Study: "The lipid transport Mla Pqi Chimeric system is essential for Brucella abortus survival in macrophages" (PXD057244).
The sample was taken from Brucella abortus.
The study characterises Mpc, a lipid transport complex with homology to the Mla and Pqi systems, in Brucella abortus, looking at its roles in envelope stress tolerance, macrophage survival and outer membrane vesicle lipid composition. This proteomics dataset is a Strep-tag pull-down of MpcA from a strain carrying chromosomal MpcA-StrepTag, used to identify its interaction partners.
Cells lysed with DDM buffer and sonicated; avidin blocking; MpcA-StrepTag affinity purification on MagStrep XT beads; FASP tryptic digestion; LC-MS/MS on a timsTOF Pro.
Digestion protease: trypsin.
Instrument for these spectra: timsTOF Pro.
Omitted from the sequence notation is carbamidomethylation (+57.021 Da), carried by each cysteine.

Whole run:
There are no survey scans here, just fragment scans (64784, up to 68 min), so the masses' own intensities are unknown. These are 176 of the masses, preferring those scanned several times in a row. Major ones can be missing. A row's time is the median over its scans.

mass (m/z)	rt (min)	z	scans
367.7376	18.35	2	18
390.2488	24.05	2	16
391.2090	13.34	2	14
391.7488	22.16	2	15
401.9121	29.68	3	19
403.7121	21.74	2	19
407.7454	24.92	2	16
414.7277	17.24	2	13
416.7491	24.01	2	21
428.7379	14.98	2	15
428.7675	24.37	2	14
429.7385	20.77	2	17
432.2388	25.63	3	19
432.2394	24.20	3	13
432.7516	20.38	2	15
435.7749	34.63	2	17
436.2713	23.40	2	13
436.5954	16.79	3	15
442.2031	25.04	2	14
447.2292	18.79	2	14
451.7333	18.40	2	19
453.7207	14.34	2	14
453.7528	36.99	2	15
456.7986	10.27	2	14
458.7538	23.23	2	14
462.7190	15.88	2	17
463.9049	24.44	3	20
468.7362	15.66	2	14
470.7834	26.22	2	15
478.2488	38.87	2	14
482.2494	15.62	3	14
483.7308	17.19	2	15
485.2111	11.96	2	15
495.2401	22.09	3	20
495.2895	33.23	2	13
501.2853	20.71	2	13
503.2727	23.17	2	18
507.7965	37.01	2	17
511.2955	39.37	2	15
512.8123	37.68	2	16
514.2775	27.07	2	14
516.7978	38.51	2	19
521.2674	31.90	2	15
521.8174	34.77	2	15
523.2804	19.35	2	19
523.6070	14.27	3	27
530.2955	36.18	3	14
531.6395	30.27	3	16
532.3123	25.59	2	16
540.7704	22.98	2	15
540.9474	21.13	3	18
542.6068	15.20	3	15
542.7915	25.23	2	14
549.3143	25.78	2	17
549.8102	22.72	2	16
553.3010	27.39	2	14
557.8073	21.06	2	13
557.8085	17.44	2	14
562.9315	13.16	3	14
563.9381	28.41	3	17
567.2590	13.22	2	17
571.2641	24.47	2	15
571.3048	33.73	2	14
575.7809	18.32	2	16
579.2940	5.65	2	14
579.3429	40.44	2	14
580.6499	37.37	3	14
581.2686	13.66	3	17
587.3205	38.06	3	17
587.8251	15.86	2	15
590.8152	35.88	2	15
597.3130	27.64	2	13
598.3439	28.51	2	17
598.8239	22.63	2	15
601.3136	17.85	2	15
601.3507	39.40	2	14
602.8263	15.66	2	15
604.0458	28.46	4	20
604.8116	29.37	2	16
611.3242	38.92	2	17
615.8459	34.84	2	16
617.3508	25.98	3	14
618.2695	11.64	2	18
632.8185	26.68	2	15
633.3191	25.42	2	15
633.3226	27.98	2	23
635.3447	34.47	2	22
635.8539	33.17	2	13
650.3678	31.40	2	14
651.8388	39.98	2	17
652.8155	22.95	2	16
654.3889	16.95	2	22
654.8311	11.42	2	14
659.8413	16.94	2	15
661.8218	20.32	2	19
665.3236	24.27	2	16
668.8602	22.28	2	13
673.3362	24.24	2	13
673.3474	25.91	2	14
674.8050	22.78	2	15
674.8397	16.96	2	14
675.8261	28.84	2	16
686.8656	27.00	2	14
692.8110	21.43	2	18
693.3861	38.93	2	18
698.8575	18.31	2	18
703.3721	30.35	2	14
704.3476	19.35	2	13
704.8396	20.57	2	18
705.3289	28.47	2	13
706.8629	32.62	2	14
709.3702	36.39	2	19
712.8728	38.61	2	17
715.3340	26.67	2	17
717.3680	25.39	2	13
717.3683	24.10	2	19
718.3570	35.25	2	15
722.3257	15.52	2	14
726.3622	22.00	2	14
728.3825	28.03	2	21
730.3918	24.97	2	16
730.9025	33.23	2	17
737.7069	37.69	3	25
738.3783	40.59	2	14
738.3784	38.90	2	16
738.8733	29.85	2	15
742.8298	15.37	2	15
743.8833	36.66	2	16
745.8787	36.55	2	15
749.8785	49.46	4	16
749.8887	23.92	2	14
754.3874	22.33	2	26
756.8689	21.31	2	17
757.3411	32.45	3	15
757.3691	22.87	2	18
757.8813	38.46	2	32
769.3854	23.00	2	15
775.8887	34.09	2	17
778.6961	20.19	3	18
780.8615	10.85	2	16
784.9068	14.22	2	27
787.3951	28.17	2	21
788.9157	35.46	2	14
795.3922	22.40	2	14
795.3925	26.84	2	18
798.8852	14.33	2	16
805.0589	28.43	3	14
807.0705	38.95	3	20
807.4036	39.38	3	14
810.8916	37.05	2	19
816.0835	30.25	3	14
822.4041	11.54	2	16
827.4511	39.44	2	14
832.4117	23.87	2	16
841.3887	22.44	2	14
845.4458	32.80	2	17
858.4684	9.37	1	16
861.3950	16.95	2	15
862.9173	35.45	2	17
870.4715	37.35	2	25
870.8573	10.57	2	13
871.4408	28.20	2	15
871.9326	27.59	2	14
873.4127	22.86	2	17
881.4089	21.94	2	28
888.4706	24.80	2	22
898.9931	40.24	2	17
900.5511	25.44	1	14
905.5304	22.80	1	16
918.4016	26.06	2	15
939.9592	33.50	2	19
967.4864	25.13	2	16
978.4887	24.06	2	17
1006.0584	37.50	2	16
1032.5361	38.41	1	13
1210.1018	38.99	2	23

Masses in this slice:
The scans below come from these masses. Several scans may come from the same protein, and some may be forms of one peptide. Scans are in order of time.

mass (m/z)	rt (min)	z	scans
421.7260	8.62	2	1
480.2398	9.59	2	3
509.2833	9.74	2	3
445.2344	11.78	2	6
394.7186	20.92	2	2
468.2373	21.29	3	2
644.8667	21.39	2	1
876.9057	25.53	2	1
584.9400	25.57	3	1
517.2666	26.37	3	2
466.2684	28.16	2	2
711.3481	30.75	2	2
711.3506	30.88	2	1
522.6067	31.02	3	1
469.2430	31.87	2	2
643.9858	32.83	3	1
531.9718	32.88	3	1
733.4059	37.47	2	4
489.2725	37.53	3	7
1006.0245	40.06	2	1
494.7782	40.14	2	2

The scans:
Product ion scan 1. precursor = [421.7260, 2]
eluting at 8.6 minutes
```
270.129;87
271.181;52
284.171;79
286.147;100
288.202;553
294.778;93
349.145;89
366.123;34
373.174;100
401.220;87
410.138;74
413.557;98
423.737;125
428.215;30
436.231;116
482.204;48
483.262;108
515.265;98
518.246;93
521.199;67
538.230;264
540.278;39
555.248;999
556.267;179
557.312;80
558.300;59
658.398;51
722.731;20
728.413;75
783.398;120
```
Sequence: REPGDIR
ID confidence: 80%
Peaks accounted for:
- 271.181: y2-NH3
- 286.147: b2
- 288.202: y2
- 538.230: b5-NH3
- 540.278: y5-NH3
- 555.248: b5
- 557.312: y5

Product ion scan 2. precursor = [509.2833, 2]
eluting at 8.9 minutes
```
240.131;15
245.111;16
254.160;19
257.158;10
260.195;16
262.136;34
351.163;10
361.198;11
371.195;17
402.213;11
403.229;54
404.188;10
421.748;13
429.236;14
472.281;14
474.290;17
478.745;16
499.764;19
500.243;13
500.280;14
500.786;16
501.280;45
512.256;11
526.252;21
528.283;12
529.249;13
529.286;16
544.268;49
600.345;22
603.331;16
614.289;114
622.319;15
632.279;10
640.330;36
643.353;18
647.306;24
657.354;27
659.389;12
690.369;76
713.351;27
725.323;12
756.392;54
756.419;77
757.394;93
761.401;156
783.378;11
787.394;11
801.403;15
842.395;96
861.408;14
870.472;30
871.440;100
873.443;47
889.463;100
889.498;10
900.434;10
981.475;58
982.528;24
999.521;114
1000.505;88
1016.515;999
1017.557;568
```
Sequence: KQASELVDK
ID confidence: 99%
Peaks accounted for:
- 240.131: b2-NH3
- 245.111: y2-NH3
- 257.158: b2
- 262.136: y2
- 474.290: y4
- 500.280: p-H2O++
- 500.786: p-H2O++ isotope
- 526.252: b5-H2O
- 544.268: b5
- 603.331: y5
- 640.330: b6-NH3
- 657.354: b6
- 690.369: y6
- 756.419: b7
- 761.401: y7
- 871.440: b8
- 889.463: y8
- 1017.557: p
Probably co-isolated: GVGREDVER (2+, m/z 508.76): y3 403.229, b6 614.289, b7 713.351, b8 842.395

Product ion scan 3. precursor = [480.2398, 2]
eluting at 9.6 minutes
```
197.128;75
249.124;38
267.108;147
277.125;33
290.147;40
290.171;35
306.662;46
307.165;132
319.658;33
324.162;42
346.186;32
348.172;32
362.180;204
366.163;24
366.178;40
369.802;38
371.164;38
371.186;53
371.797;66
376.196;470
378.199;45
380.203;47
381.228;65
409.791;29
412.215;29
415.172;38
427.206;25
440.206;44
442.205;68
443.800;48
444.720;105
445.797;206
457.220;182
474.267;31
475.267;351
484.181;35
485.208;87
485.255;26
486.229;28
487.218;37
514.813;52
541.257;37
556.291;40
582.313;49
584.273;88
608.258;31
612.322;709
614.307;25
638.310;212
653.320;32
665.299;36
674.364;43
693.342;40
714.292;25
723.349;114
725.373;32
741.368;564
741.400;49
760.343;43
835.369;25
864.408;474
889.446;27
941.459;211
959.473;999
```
Sequence: AFEHVSNR
ID confidence: 99%
Peaks accounted for:
- 306.662: y5++
- 362.180: y6-H2O++
- 366.178: int. EHV
- 371.186: y6++
- 376.196: y3
- 444.720: y7++
- 457.220: a4
- 475.267: y4
- 485.208: b4
- 556.291: a5
- 584.273: b5
- 612.322: y5
- 723.349: y6-H2O
- 741.368: y6
- 959.473: p

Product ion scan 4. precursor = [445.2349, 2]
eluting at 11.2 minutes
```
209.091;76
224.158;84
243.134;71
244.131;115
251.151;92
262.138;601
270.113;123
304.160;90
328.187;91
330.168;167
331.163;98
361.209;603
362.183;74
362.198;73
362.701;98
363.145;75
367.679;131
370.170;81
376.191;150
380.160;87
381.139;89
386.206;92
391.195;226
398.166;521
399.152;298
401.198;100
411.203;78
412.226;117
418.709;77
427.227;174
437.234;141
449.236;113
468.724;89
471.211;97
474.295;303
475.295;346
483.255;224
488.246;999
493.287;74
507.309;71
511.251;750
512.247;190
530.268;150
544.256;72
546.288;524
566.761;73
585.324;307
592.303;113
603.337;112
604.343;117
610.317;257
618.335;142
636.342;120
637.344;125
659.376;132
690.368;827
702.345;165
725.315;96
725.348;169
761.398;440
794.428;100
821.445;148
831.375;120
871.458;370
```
Against scan 2, this peptide measures about 128.10 Da lighter. Recurring here: that scan's y2, y4, y5, y6 and y7.
Sequence: QASELVDK
ID confidence: 99%
Peaks accounted for:
- 243.134: int. EL
- 244.131: y2-H2O
- 262.138: y2
- 270.113: b3-NH3
- 328.187: int. LVD
- 330.168: int. SEL
- 361.209: y3
- 398.166: b4-H2O
- 399.152: b4-NH3
- 474.295: y4
- 511.251: b5-H2O
- 585.324: y5-H2O
- 603.337: y5
- 610.317: b6-H2O
- 690.368: y6
- 725.348: b7-H2O
- 761.398: y7

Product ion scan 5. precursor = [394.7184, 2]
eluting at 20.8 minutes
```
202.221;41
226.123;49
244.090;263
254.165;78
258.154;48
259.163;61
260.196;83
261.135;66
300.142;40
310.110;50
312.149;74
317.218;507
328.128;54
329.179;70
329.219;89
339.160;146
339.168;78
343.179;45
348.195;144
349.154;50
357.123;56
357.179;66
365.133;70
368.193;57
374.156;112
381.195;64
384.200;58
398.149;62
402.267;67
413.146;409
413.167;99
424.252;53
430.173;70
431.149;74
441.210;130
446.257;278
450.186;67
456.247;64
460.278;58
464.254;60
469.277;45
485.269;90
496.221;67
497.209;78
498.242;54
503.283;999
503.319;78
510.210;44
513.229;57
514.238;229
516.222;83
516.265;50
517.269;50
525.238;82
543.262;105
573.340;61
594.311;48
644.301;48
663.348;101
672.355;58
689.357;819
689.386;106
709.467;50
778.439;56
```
Sequence: VWGEGIK
ID confidence: 99%
Peaks accounted for:
- 244.090: int. GEG
- 260.196: y2
- 317.218: y3
- 343.179: b3
- 357.179: int. GEGI
- 430.173: int. WGEG
- 446.257: y4
- 485.269: y5-H2O
- 503.283: y5
- 689.357: y6

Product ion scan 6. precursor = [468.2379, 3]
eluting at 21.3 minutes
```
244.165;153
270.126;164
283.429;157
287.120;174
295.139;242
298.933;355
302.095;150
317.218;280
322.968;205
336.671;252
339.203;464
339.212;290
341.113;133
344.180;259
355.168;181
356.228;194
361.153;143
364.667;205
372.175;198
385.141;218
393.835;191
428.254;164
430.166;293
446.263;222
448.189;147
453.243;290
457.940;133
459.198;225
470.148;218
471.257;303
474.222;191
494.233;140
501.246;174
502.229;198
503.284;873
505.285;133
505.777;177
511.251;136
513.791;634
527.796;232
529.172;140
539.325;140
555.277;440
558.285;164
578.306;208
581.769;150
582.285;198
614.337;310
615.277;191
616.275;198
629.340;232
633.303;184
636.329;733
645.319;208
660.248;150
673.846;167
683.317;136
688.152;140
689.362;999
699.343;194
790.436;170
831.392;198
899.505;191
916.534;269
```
Relative to scan 5, this peptide measures about 614.27 Da heavier. The peaks in common include scan 5's y3, y4, y5 and y6.
Sequence: GGEDQKVWGEGIK
ID confidence: 99%
Peaks accounted for:
- 317.218: y3
- 336.671: y6-NH3++
- 341.113: b4-H2O
- 356.228: int. QKV
- 428.254: y4-H2O
- 446.263: y4
- 470.148: b5-NH3
- 471.257: int. DQKV
- 503.284: y5
- 513.791: y9-H2O++
- 615.277: b6
- 636.329: y11-NH3++
- 689.362: y6
- 899.505: y8-NH3
- 916.534: y8

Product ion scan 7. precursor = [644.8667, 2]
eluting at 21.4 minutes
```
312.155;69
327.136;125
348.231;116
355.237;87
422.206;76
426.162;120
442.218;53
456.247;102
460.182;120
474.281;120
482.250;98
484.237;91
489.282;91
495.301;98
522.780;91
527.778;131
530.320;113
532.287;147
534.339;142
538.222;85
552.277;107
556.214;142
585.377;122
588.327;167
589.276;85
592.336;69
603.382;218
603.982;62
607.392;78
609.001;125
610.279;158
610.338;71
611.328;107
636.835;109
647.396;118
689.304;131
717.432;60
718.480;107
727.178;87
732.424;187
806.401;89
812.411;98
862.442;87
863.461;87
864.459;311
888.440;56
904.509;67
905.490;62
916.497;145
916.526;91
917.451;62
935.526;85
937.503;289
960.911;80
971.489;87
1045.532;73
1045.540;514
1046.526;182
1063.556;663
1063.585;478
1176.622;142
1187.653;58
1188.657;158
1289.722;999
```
Sequence: LLQAMEATGVKK
ID confidence: 90%
Peaks accounted for:
- 355.237: b3
- 522.780: y10-H2O++
- 585.377: y6-H2O
- 588.327: y11++
- 603.382: y6
- 732.424: y7
- 863.461: y8
- 916.497: y9-H2O
- 1045.532: y10-NH3

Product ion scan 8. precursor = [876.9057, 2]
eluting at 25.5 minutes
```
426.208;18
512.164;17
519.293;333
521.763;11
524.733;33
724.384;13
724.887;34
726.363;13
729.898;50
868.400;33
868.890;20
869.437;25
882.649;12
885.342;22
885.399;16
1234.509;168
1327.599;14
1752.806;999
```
Sequence: RPGDVAECYADPGFAK
ID confidence: 90%
Peaks accounted for:
- 426.208: b4
- 519.293: y5
- 524.733: b9++
- 868.400: p-NH3++
- 885.399: b8
- 1234.509: b11
- 1327.599: y12
- 1752.806: p

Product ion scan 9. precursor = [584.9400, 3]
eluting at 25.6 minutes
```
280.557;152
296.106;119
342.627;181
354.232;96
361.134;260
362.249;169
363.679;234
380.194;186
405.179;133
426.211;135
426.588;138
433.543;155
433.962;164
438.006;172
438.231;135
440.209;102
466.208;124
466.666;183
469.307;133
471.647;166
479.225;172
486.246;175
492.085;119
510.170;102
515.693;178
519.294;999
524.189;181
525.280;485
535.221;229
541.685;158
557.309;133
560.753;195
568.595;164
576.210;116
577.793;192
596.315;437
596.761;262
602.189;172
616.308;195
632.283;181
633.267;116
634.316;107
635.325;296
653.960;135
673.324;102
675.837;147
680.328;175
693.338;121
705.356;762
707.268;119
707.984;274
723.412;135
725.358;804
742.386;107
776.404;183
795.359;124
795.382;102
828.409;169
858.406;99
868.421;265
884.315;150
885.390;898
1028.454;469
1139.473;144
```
Same neutral mass as scan 8, at another charge and at about the same time. Recurring here: scan 8's b4, b8 and y5.
Sequence: RPGDVAECYADPGFAK
ID confidence: 99%
Peaks accounted for:
- 426.211: b4
- 519.294: y5
- 525.280: b5
- 596.315: b6
- 616.308: y6-H2O
- 634.316: y6
- 705.356: y7
- 725.358: b7
- 868.421: y8
- 885.390: b8
- 1028.454: y9

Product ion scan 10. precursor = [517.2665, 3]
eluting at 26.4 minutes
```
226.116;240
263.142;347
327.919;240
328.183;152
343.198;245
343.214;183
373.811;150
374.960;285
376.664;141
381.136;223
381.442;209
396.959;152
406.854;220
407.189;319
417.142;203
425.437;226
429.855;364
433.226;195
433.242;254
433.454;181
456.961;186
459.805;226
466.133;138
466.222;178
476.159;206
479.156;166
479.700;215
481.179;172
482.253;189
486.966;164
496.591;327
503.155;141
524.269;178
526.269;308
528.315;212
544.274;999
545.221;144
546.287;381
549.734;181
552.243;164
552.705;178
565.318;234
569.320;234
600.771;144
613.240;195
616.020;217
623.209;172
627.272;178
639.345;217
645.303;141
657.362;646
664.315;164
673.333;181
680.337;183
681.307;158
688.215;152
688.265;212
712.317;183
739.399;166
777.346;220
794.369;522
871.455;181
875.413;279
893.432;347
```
Against scan 2, the neutral mass is about 532.23 Da heavier. The peaks in common include scan 2's b5, b6 and b8. Moved by the same mass: scan 2's y2 to 794.369 (y7 here).
Sequence: KQASELVDKVGFDN
ID confidence: 90%
Peaks accounted for:
- 343.198: int. VDK
- 526.269: b5-H2O
- 544.274: b5
- 569.320: b11-H2O++
- 639.345: b6-H2O
- 657.362: b6
- 739.399: b7-NH3
- 777.346: y7-NH3
- 794.369: y7
- 871.455: b8
- 893.432: y8

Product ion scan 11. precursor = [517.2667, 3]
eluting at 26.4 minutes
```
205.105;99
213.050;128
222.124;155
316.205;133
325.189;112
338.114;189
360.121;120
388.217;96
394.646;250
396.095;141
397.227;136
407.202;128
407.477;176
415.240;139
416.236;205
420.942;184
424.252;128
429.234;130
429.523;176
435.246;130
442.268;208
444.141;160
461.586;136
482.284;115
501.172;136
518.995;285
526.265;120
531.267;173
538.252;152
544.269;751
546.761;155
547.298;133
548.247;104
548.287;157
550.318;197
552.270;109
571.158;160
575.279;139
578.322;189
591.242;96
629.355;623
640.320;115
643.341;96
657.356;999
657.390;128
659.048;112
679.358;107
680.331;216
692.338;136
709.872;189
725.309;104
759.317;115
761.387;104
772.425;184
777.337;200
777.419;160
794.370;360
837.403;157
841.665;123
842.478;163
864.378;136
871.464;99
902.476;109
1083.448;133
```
Same precursor as scan 10 and at about the same time. Shared peaks include that scan's b5, b6, b8 and y7.
Sequence: KQASELVDKVGFDN
ID confidence: 90%
Peaks accounted for:
- 397.227: b4-H2O
- 429.234: int. SELV
- 442.268: int. VDKV
- 526.265: b5-H2O
- 544.269: b5
- 578.322: b11++
- 640.320: b6-NH3
- 643.341: b12-NH3++
- 657.356: b6
- 777.337: y7-NH3
- 794.370: y7
- 871.464: b8

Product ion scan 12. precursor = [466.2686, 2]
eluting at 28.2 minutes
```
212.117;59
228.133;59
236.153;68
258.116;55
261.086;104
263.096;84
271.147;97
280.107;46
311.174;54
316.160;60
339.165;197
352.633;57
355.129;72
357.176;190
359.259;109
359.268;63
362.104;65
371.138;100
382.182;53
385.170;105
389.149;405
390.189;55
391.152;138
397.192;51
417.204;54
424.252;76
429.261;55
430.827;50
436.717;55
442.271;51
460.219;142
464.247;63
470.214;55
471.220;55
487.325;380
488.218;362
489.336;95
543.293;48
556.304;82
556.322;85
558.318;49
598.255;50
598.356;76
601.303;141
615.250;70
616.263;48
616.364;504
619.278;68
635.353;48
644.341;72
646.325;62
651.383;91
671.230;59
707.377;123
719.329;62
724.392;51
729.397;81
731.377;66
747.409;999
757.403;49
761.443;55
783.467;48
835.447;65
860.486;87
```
Sequence: ALMEQVIK
ID confidence: 99%
Peaks accounted for:
- 339.165: int. EQV-H2O
- 357.176: int. EQV
- 359.268: y3
- 371.138: int. MEQ-H2O
- 389.149: int. MEQ
- 487.325: y4
- 488.218: int. MEQV
- 598.356: y5-H2O
- 616.364: y5
- 729.397: y6-H2O
- 747.409: y6
- 860.486: y7

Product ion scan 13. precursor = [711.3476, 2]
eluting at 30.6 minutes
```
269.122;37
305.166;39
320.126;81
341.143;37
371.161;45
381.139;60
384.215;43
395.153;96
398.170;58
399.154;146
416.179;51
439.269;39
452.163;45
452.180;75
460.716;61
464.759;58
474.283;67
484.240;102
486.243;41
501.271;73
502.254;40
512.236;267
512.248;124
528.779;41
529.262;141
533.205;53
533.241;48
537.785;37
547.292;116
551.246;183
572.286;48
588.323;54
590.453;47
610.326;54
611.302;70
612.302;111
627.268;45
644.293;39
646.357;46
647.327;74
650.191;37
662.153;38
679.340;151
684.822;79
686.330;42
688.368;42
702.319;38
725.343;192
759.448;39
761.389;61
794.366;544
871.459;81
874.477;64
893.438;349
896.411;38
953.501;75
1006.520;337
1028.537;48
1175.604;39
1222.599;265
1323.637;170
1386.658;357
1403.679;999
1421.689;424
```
Against scan 10, the neutral mass is about 128.10 Da lighter. Shared peaks include that scan's y7 and y8. Moved by the same mass: that scan's b5 to 416.179 (b4 here), b6 to 529.262 (b5 here).
Sequence: QASELVDKVGFDN
ID confidence: 99%
Peaks accounted for:
- 269.122: b3-H2O
- 320.126: int. GFD
- 395.153: y3
- 398.170: b4-H2O
- 399.154: b4-NH3
- 416.179: b4
- 452.180: y4
- 512.236: b5-NH3
- 529.262: b5
- 533.241: y5-H2O
- 551.246: y5
- 610.326: b6-H2O
- 611.302: b6-NH3
- 647.327: y12++
- 679.340: y6
- 725.343: b7-H2O
- 794.366: y7
- 871.459: b8
- 893.438: y8
- 953.501: b9-NH3
- 1006.520: y9
- 1222.599: y11
- 1421.689: p

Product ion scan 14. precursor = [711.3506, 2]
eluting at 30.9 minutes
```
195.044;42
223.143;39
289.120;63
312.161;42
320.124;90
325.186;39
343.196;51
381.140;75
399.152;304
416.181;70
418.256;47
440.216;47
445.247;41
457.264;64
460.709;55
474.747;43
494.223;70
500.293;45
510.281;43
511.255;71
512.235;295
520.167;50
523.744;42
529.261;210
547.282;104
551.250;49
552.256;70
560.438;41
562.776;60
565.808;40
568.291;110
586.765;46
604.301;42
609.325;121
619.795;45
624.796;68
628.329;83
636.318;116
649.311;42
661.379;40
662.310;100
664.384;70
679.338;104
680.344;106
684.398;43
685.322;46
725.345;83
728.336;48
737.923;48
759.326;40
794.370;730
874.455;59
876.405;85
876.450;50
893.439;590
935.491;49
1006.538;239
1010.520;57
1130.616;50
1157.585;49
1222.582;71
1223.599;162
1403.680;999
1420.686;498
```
Same precursor as scan 13 and at about the same time. Shared peaks include scan 13's b4, b5, y5, y6, y7, y8, y9 and y11.
Sequence: QASELVDKVGFDN
ID confidence: 99%
Peaks accounted for:
- 320.124: int. GFD
- 343.196: int. VDK
- 399.152: b4-NH3
- 416.181: b4
- 511.255: b5-H2O
- 512.235: b5-NH3
- 529.261: b5
- 551.250: y5
- 568.291: y10++
- 628.329: b6
- 636.318: b12-H2O++
- 662.310: y6-NH3
- 679.338: y6
- 725.345: b7-H2O
- 794.370: y7
- 876.405: y8-NH3
- 893.439: y8
- 1006.538: y9
- 1010.520: b10-NH3
- 1157.585: b11-NH3
- 1222.582: y11

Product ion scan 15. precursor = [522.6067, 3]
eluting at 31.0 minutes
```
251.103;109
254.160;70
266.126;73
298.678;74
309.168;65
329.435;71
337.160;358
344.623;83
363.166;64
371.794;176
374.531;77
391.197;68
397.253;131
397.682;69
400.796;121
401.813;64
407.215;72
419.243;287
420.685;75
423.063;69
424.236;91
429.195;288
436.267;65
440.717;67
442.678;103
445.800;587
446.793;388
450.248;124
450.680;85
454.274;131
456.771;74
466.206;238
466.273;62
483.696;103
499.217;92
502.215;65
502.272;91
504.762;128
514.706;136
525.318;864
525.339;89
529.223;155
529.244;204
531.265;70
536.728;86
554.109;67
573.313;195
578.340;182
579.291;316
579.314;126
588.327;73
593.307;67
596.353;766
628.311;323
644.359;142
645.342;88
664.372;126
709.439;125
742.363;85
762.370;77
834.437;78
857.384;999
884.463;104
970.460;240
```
Sequence: DYIHVNDLAAGHLK
ID confidence: 99%
Peaks accounted for:
- 251.103: a2
- 266.126: int. AGH
- 298.678: y6++
- 363.166: b6-NH3++
- 397.253: y3
- 420.685: b7-NH3++
- 429.195: b7++
- 436.267: y4-H2O
- 454.274: y4
- 466.206: int. HVND
- 525.318: y5
- 529.244: b4
- 579.314: y6-NH3
- 596.353: y6
- 628.311: b5
- 644.359: y12++
- 709.439: y7
- 742.363: b6
- 857.384: b7
- 970.460: b8

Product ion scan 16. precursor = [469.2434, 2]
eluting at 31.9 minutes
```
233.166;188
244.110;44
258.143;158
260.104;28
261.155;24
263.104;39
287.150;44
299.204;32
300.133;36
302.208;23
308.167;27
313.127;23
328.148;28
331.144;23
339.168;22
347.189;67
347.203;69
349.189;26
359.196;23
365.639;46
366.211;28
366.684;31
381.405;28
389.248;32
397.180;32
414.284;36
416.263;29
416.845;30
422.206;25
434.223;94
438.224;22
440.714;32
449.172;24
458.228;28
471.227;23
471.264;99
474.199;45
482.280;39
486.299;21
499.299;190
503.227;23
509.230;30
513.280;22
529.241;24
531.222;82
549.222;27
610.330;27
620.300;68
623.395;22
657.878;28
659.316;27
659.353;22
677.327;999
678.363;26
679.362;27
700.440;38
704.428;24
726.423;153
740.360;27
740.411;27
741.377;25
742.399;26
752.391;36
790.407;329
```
Sequence: FLGWSAEK
ID confidence: 99%
Peaks accounted for:
- 233.166: a2
- 258.143: y2-H2O
- 261.155: b2
- 339.168: y6++
- 347.189: y3
- 434.223: y4
- 474.199: int. WSAE
- 620.300: y5
- 659.316: y6-H2O
- 677.327: y6
- 790.407: y7

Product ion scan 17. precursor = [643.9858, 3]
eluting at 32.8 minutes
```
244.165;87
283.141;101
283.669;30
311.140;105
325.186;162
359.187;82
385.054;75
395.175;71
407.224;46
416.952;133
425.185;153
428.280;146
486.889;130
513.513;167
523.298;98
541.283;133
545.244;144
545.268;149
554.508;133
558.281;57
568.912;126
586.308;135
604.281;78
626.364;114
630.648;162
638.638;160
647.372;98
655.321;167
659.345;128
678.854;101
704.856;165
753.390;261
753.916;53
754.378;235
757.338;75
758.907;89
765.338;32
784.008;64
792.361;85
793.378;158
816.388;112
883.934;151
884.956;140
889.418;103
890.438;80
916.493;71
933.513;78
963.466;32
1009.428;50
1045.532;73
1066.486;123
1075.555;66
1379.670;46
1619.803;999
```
Sequence: YFNPVGAHESGLIGEDPK
ID confidence: 90%
Peaks accounted for:
- 244.165: y2
- 283.141: a2
- 311.140: b2
- 325.186: int. PVGA
- 359.187: y3
- 425.185: b3
- 604.281: b5-NH3
- 655.321: y13++
- 704.856: y14++
- 753.390: y15++
- 883.934: y17++
- 1619.803: y16

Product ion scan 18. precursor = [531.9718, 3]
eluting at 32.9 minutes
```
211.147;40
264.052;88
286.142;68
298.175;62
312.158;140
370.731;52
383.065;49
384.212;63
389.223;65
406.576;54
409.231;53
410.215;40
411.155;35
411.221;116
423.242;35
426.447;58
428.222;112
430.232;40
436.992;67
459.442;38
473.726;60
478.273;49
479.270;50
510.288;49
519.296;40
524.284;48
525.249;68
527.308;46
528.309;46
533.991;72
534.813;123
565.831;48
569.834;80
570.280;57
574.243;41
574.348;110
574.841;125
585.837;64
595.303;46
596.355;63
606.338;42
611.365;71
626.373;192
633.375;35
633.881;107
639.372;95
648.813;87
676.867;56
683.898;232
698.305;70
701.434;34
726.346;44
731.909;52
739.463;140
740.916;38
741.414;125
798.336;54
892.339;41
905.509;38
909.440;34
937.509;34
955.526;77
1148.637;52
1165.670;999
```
Sequence: IDTVPLSEIVSHRK
ID confidence: 99%
Peaks accounted for:
- 298.175: int. TVP
- 312.158: b3-H2O
- 411.221: b4-H2O
- 423.242: y3-NH3
- 478.273: y8++
- 510.288: y4-NH3
- 527.308: y4
- 534.813: y9++
- 626.373: y5
- 639.372: b6
- 731.909: y13-H2O++
- 739.463: y6
- 740.916: y13++
- 937.509: y8-H2O
- 955.526: y8
- 1148.637: y10-NH3
- 1165.670: y10

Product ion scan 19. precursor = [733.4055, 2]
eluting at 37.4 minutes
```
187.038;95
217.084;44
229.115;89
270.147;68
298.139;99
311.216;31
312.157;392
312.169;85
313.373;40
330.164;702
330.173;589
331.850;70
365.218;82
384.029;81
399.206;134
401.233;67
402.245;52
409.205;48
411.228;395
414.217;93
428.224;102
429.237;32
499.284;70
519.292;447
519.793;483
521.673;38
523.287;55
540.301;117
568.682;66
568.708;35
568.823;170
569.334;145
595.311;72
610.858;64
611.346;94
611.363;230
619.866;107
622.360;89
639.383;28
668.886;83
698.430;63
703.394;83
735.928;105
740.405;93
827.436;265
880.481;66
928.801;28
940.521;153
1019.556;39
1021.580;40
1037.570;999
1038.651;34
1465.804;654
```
Compared with scan 18, this peptide measures about 128.10 Da lighter. Recurring here: scan 18's b6. Moved by the same mass, divided by the ion's charge: that scan's y4 to 399.206 (y3 here), y6 to 611.363 (y5 here), y8 to 827.436 (y7 here), y8++ to 414.217 (y7++ here), y10 to 1037.570 (y9 here).
Sequence: IDTVPLSEIVSHR
ID confidence: 99%
Peaks accounted for:
- 217.084: int. DT
- 229.115: b2
- 312.157: b3-H2O
- 330.164: b3
- 399.206: y3
- 411.228: b4-H2O
- 414.217: y7++
- 429.237: b4
- 519.292: y9++
- 519.793: y9++ isotope
- 540.301: int. PLSEI
- 568.823: y10++
- 611.363: y5
- 639.383: b6
- 740.405: y6
- 827.436: y7
- 940.521: y8
- 1019.556: y9-H2O
- 1037.570: y9
- 1465.804: p

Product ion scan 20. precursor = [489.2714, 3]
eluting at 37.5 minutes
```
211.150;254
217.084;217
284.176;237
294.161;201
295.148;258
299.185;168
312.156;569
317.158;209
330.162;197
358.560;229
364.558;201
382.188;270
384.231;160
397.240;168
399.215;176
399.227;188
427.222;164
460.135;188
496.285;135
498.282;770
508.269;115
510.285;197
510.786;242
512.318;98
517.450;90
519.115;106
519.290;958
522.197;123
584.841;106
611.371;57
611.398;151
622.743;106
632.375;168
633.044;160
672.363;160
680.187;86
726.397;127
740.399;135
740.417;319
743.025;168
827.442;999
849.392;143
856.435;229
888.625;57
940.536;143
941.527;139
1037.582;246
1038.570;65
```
The same neutral mass as scan 19, at another charge and at about the same time. Shared peaks include that scan's b3, y3, y5, y6, y7, y8, y9 and y9++.
Sequence: IDTVPLSEIVSHR
ID confidence: 99%
Peaks accounted for:
- 217.084: int. DT
- 295.148: y2-NH3
- 312.156: b3-H2O
- 330.162: b3
- 382.188: y3-NH3
- 399.215: y3
- 427.222: int. PLSE
- 498.282: y4
- 508.269: b5-H2O
- 510.285: y9-H2O++
- 510.786: y9-NH3++
- 519.290: y9++
- 611.371: y5
- 726.397: b7
- 740.399: y6
- 827.442: y7
- 940.536: y8
- 1037.582: y9

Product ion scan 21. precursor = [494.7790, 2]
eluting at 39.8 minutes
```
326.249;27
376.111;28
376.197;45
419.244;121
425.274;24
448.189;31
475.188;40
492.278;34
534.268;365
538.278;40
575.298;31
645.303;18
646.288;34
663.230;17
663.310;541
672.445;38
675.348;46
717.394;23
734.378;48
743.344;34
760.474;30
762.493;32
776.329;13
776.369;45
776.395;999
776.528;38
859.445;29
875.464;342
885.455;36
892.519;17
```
Sequence: LVIEDMLR
ID confidence: 99%
Peaks accounted for:
- 419.244: y3
- 534.268: y4
- 645.303: y5-H2O
- 646.288: y5-NH3
- 663.310: y5
- 776.395: y6
- 875.464: y7

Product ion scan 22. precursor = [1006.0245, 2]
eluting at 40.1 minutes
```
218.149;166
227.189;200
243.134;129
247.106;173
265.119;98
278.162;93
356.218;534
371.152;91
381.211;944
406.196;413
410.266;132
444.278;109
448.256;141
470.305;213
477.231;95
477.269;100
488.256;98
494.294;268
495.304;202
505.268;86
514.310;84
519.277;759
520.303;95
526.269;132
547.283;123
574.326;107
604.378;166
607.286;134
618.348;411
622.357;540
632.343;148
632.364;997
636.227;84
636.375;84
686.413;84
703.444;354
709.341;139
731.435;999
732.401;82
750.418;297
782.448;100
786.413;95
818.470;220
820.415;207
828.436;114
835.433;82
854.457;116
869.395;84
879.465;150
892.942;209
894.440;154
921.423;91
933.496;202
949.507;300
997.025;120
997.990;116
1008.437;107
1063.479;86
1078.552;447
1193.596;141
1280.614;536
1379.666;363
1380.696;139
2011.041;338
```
Sequence: LLEYLVSDEAQQQIYAK
ID confidence: 99%
Peaks accounted for:
- 218.149: y2
- 243.134: int. LE
- 356.218: b3
- 381.211: y3
- 406.196: int. LEY
- 477.269: y4-NH3
- 494.294: y4
- 505.268: int. EYLV
- 519.277: b4
- 622.357: y5
- 632.364: b5
- 703.444: a6
- 731.435: b6
- 750.418: y6
- 818.470: b7
- 892.942: y15++
- 933.496: b8
- 949.507: y8
- 997.025: p-H2O++
- 1078.552: y9
- 1193.596: y10
- 1280.614: y11
- 1379.666: y12
- 2011.041: p

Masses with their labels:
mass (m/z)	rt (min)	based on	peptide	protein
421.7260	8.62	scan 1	REPGDIR (uncertain)	galE-1, if the peptide is right
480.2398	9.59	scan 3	AFEHVSNR	galE-1
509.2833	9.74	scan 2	KQASELVDK	Iron compound ABC transporter, periplasmic iron compound-binding protein, hypothetical (Q578I6)
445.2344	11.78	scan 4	QASELVDK	Iron compound ABC transporter, periplasmic iron compound-binding protein, hypothetical (Q578I6)
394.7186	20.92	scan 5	VWGEGIK	Iron compound ABC transporter, periplasmic iron compound-binding protein, hypothetical (Q578I6)
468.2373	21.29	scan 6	GGEDQKVWGEGIK	Iron compound ABC transporter, periplasmic iron compound-binding protein, hypothetical (Q578I6)
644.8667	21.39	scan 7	LLQAMEATGVKK	galE-1
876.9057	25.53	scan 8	RPGDVAECYADPGFAK	galE-1
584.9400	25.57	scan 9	RPGDVAECYADPGFAK	galE-1
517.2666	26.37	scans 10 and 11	KQASELVDKVGFDN	Iron compound ABC transporter, periplasmic iron compound-binding protein, hypothetical (Q578I6)
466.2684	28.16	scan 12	ALMEQVIK	galE-1
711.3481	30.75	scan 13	QASELVDKVGFDN	Iron compound ABC transporter, periplasmic iron compound-binding protein, hypothetical (Q578I6)
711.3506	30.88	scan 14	QASELVDKVGFDN	Iron compound ABC transporter, periplasmic iron compound-binding protein, hypothetical (Q578I6)
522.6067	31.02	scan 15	DYIHVNDLAAGHLK	galE-1
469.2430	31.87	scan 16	FLGWSAEK	galE-1
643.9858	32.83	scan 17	YFNPVGAHESGLIGEDPK	galE-1
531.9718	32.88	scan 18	IDTVPLSEIVSHRK	Iron compound ABC transporter, periplasmic iron compound-binding protein, hypothetical (Q578I6)
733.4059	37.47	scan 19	IDTVPLSEIVSHR	Iron compound ABC transporter, periplasmic iron compound-binding protein, hypothetical (Q578I6)
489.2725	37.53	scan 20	IDTVPLSEIVSHR	Iron compound ABC transporter, periplasmic iron compound-binding protein, hypothetical (Q578I6)
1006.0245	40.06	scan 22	LLEYLVSDEAQQQIYAK	Iron compound ABC transporter, periplasmic iron compound-binding protein, hypothetical (Q578I6)
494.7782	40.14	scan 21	LVIEDMLR	galE-1

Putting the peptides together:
- Scans 2, 4, 5, 6, 10, 11, 13, 14, 18, 19, 20 and 22: 9 peptides of Iron compound ABC transporter, periplasmic iron compound-binding protein, hypothetical (BruAb2_0530, Q578I6). These scans cover residues 227-239, 272-288 and 313-339 of its 339 residues.
- Scans 3, 7, 8, 9, 12, 15, 16, 17 and 21: 8 peptides of UDP-glucose 4-epimerase (galE-1, F8WJQ7). These scans cover residues 63-70, 107-118, 153-160, 176-193, 231-244, 273-280, 290-305 and 307-314 of its 335 residues. Scan 1 may belong here too.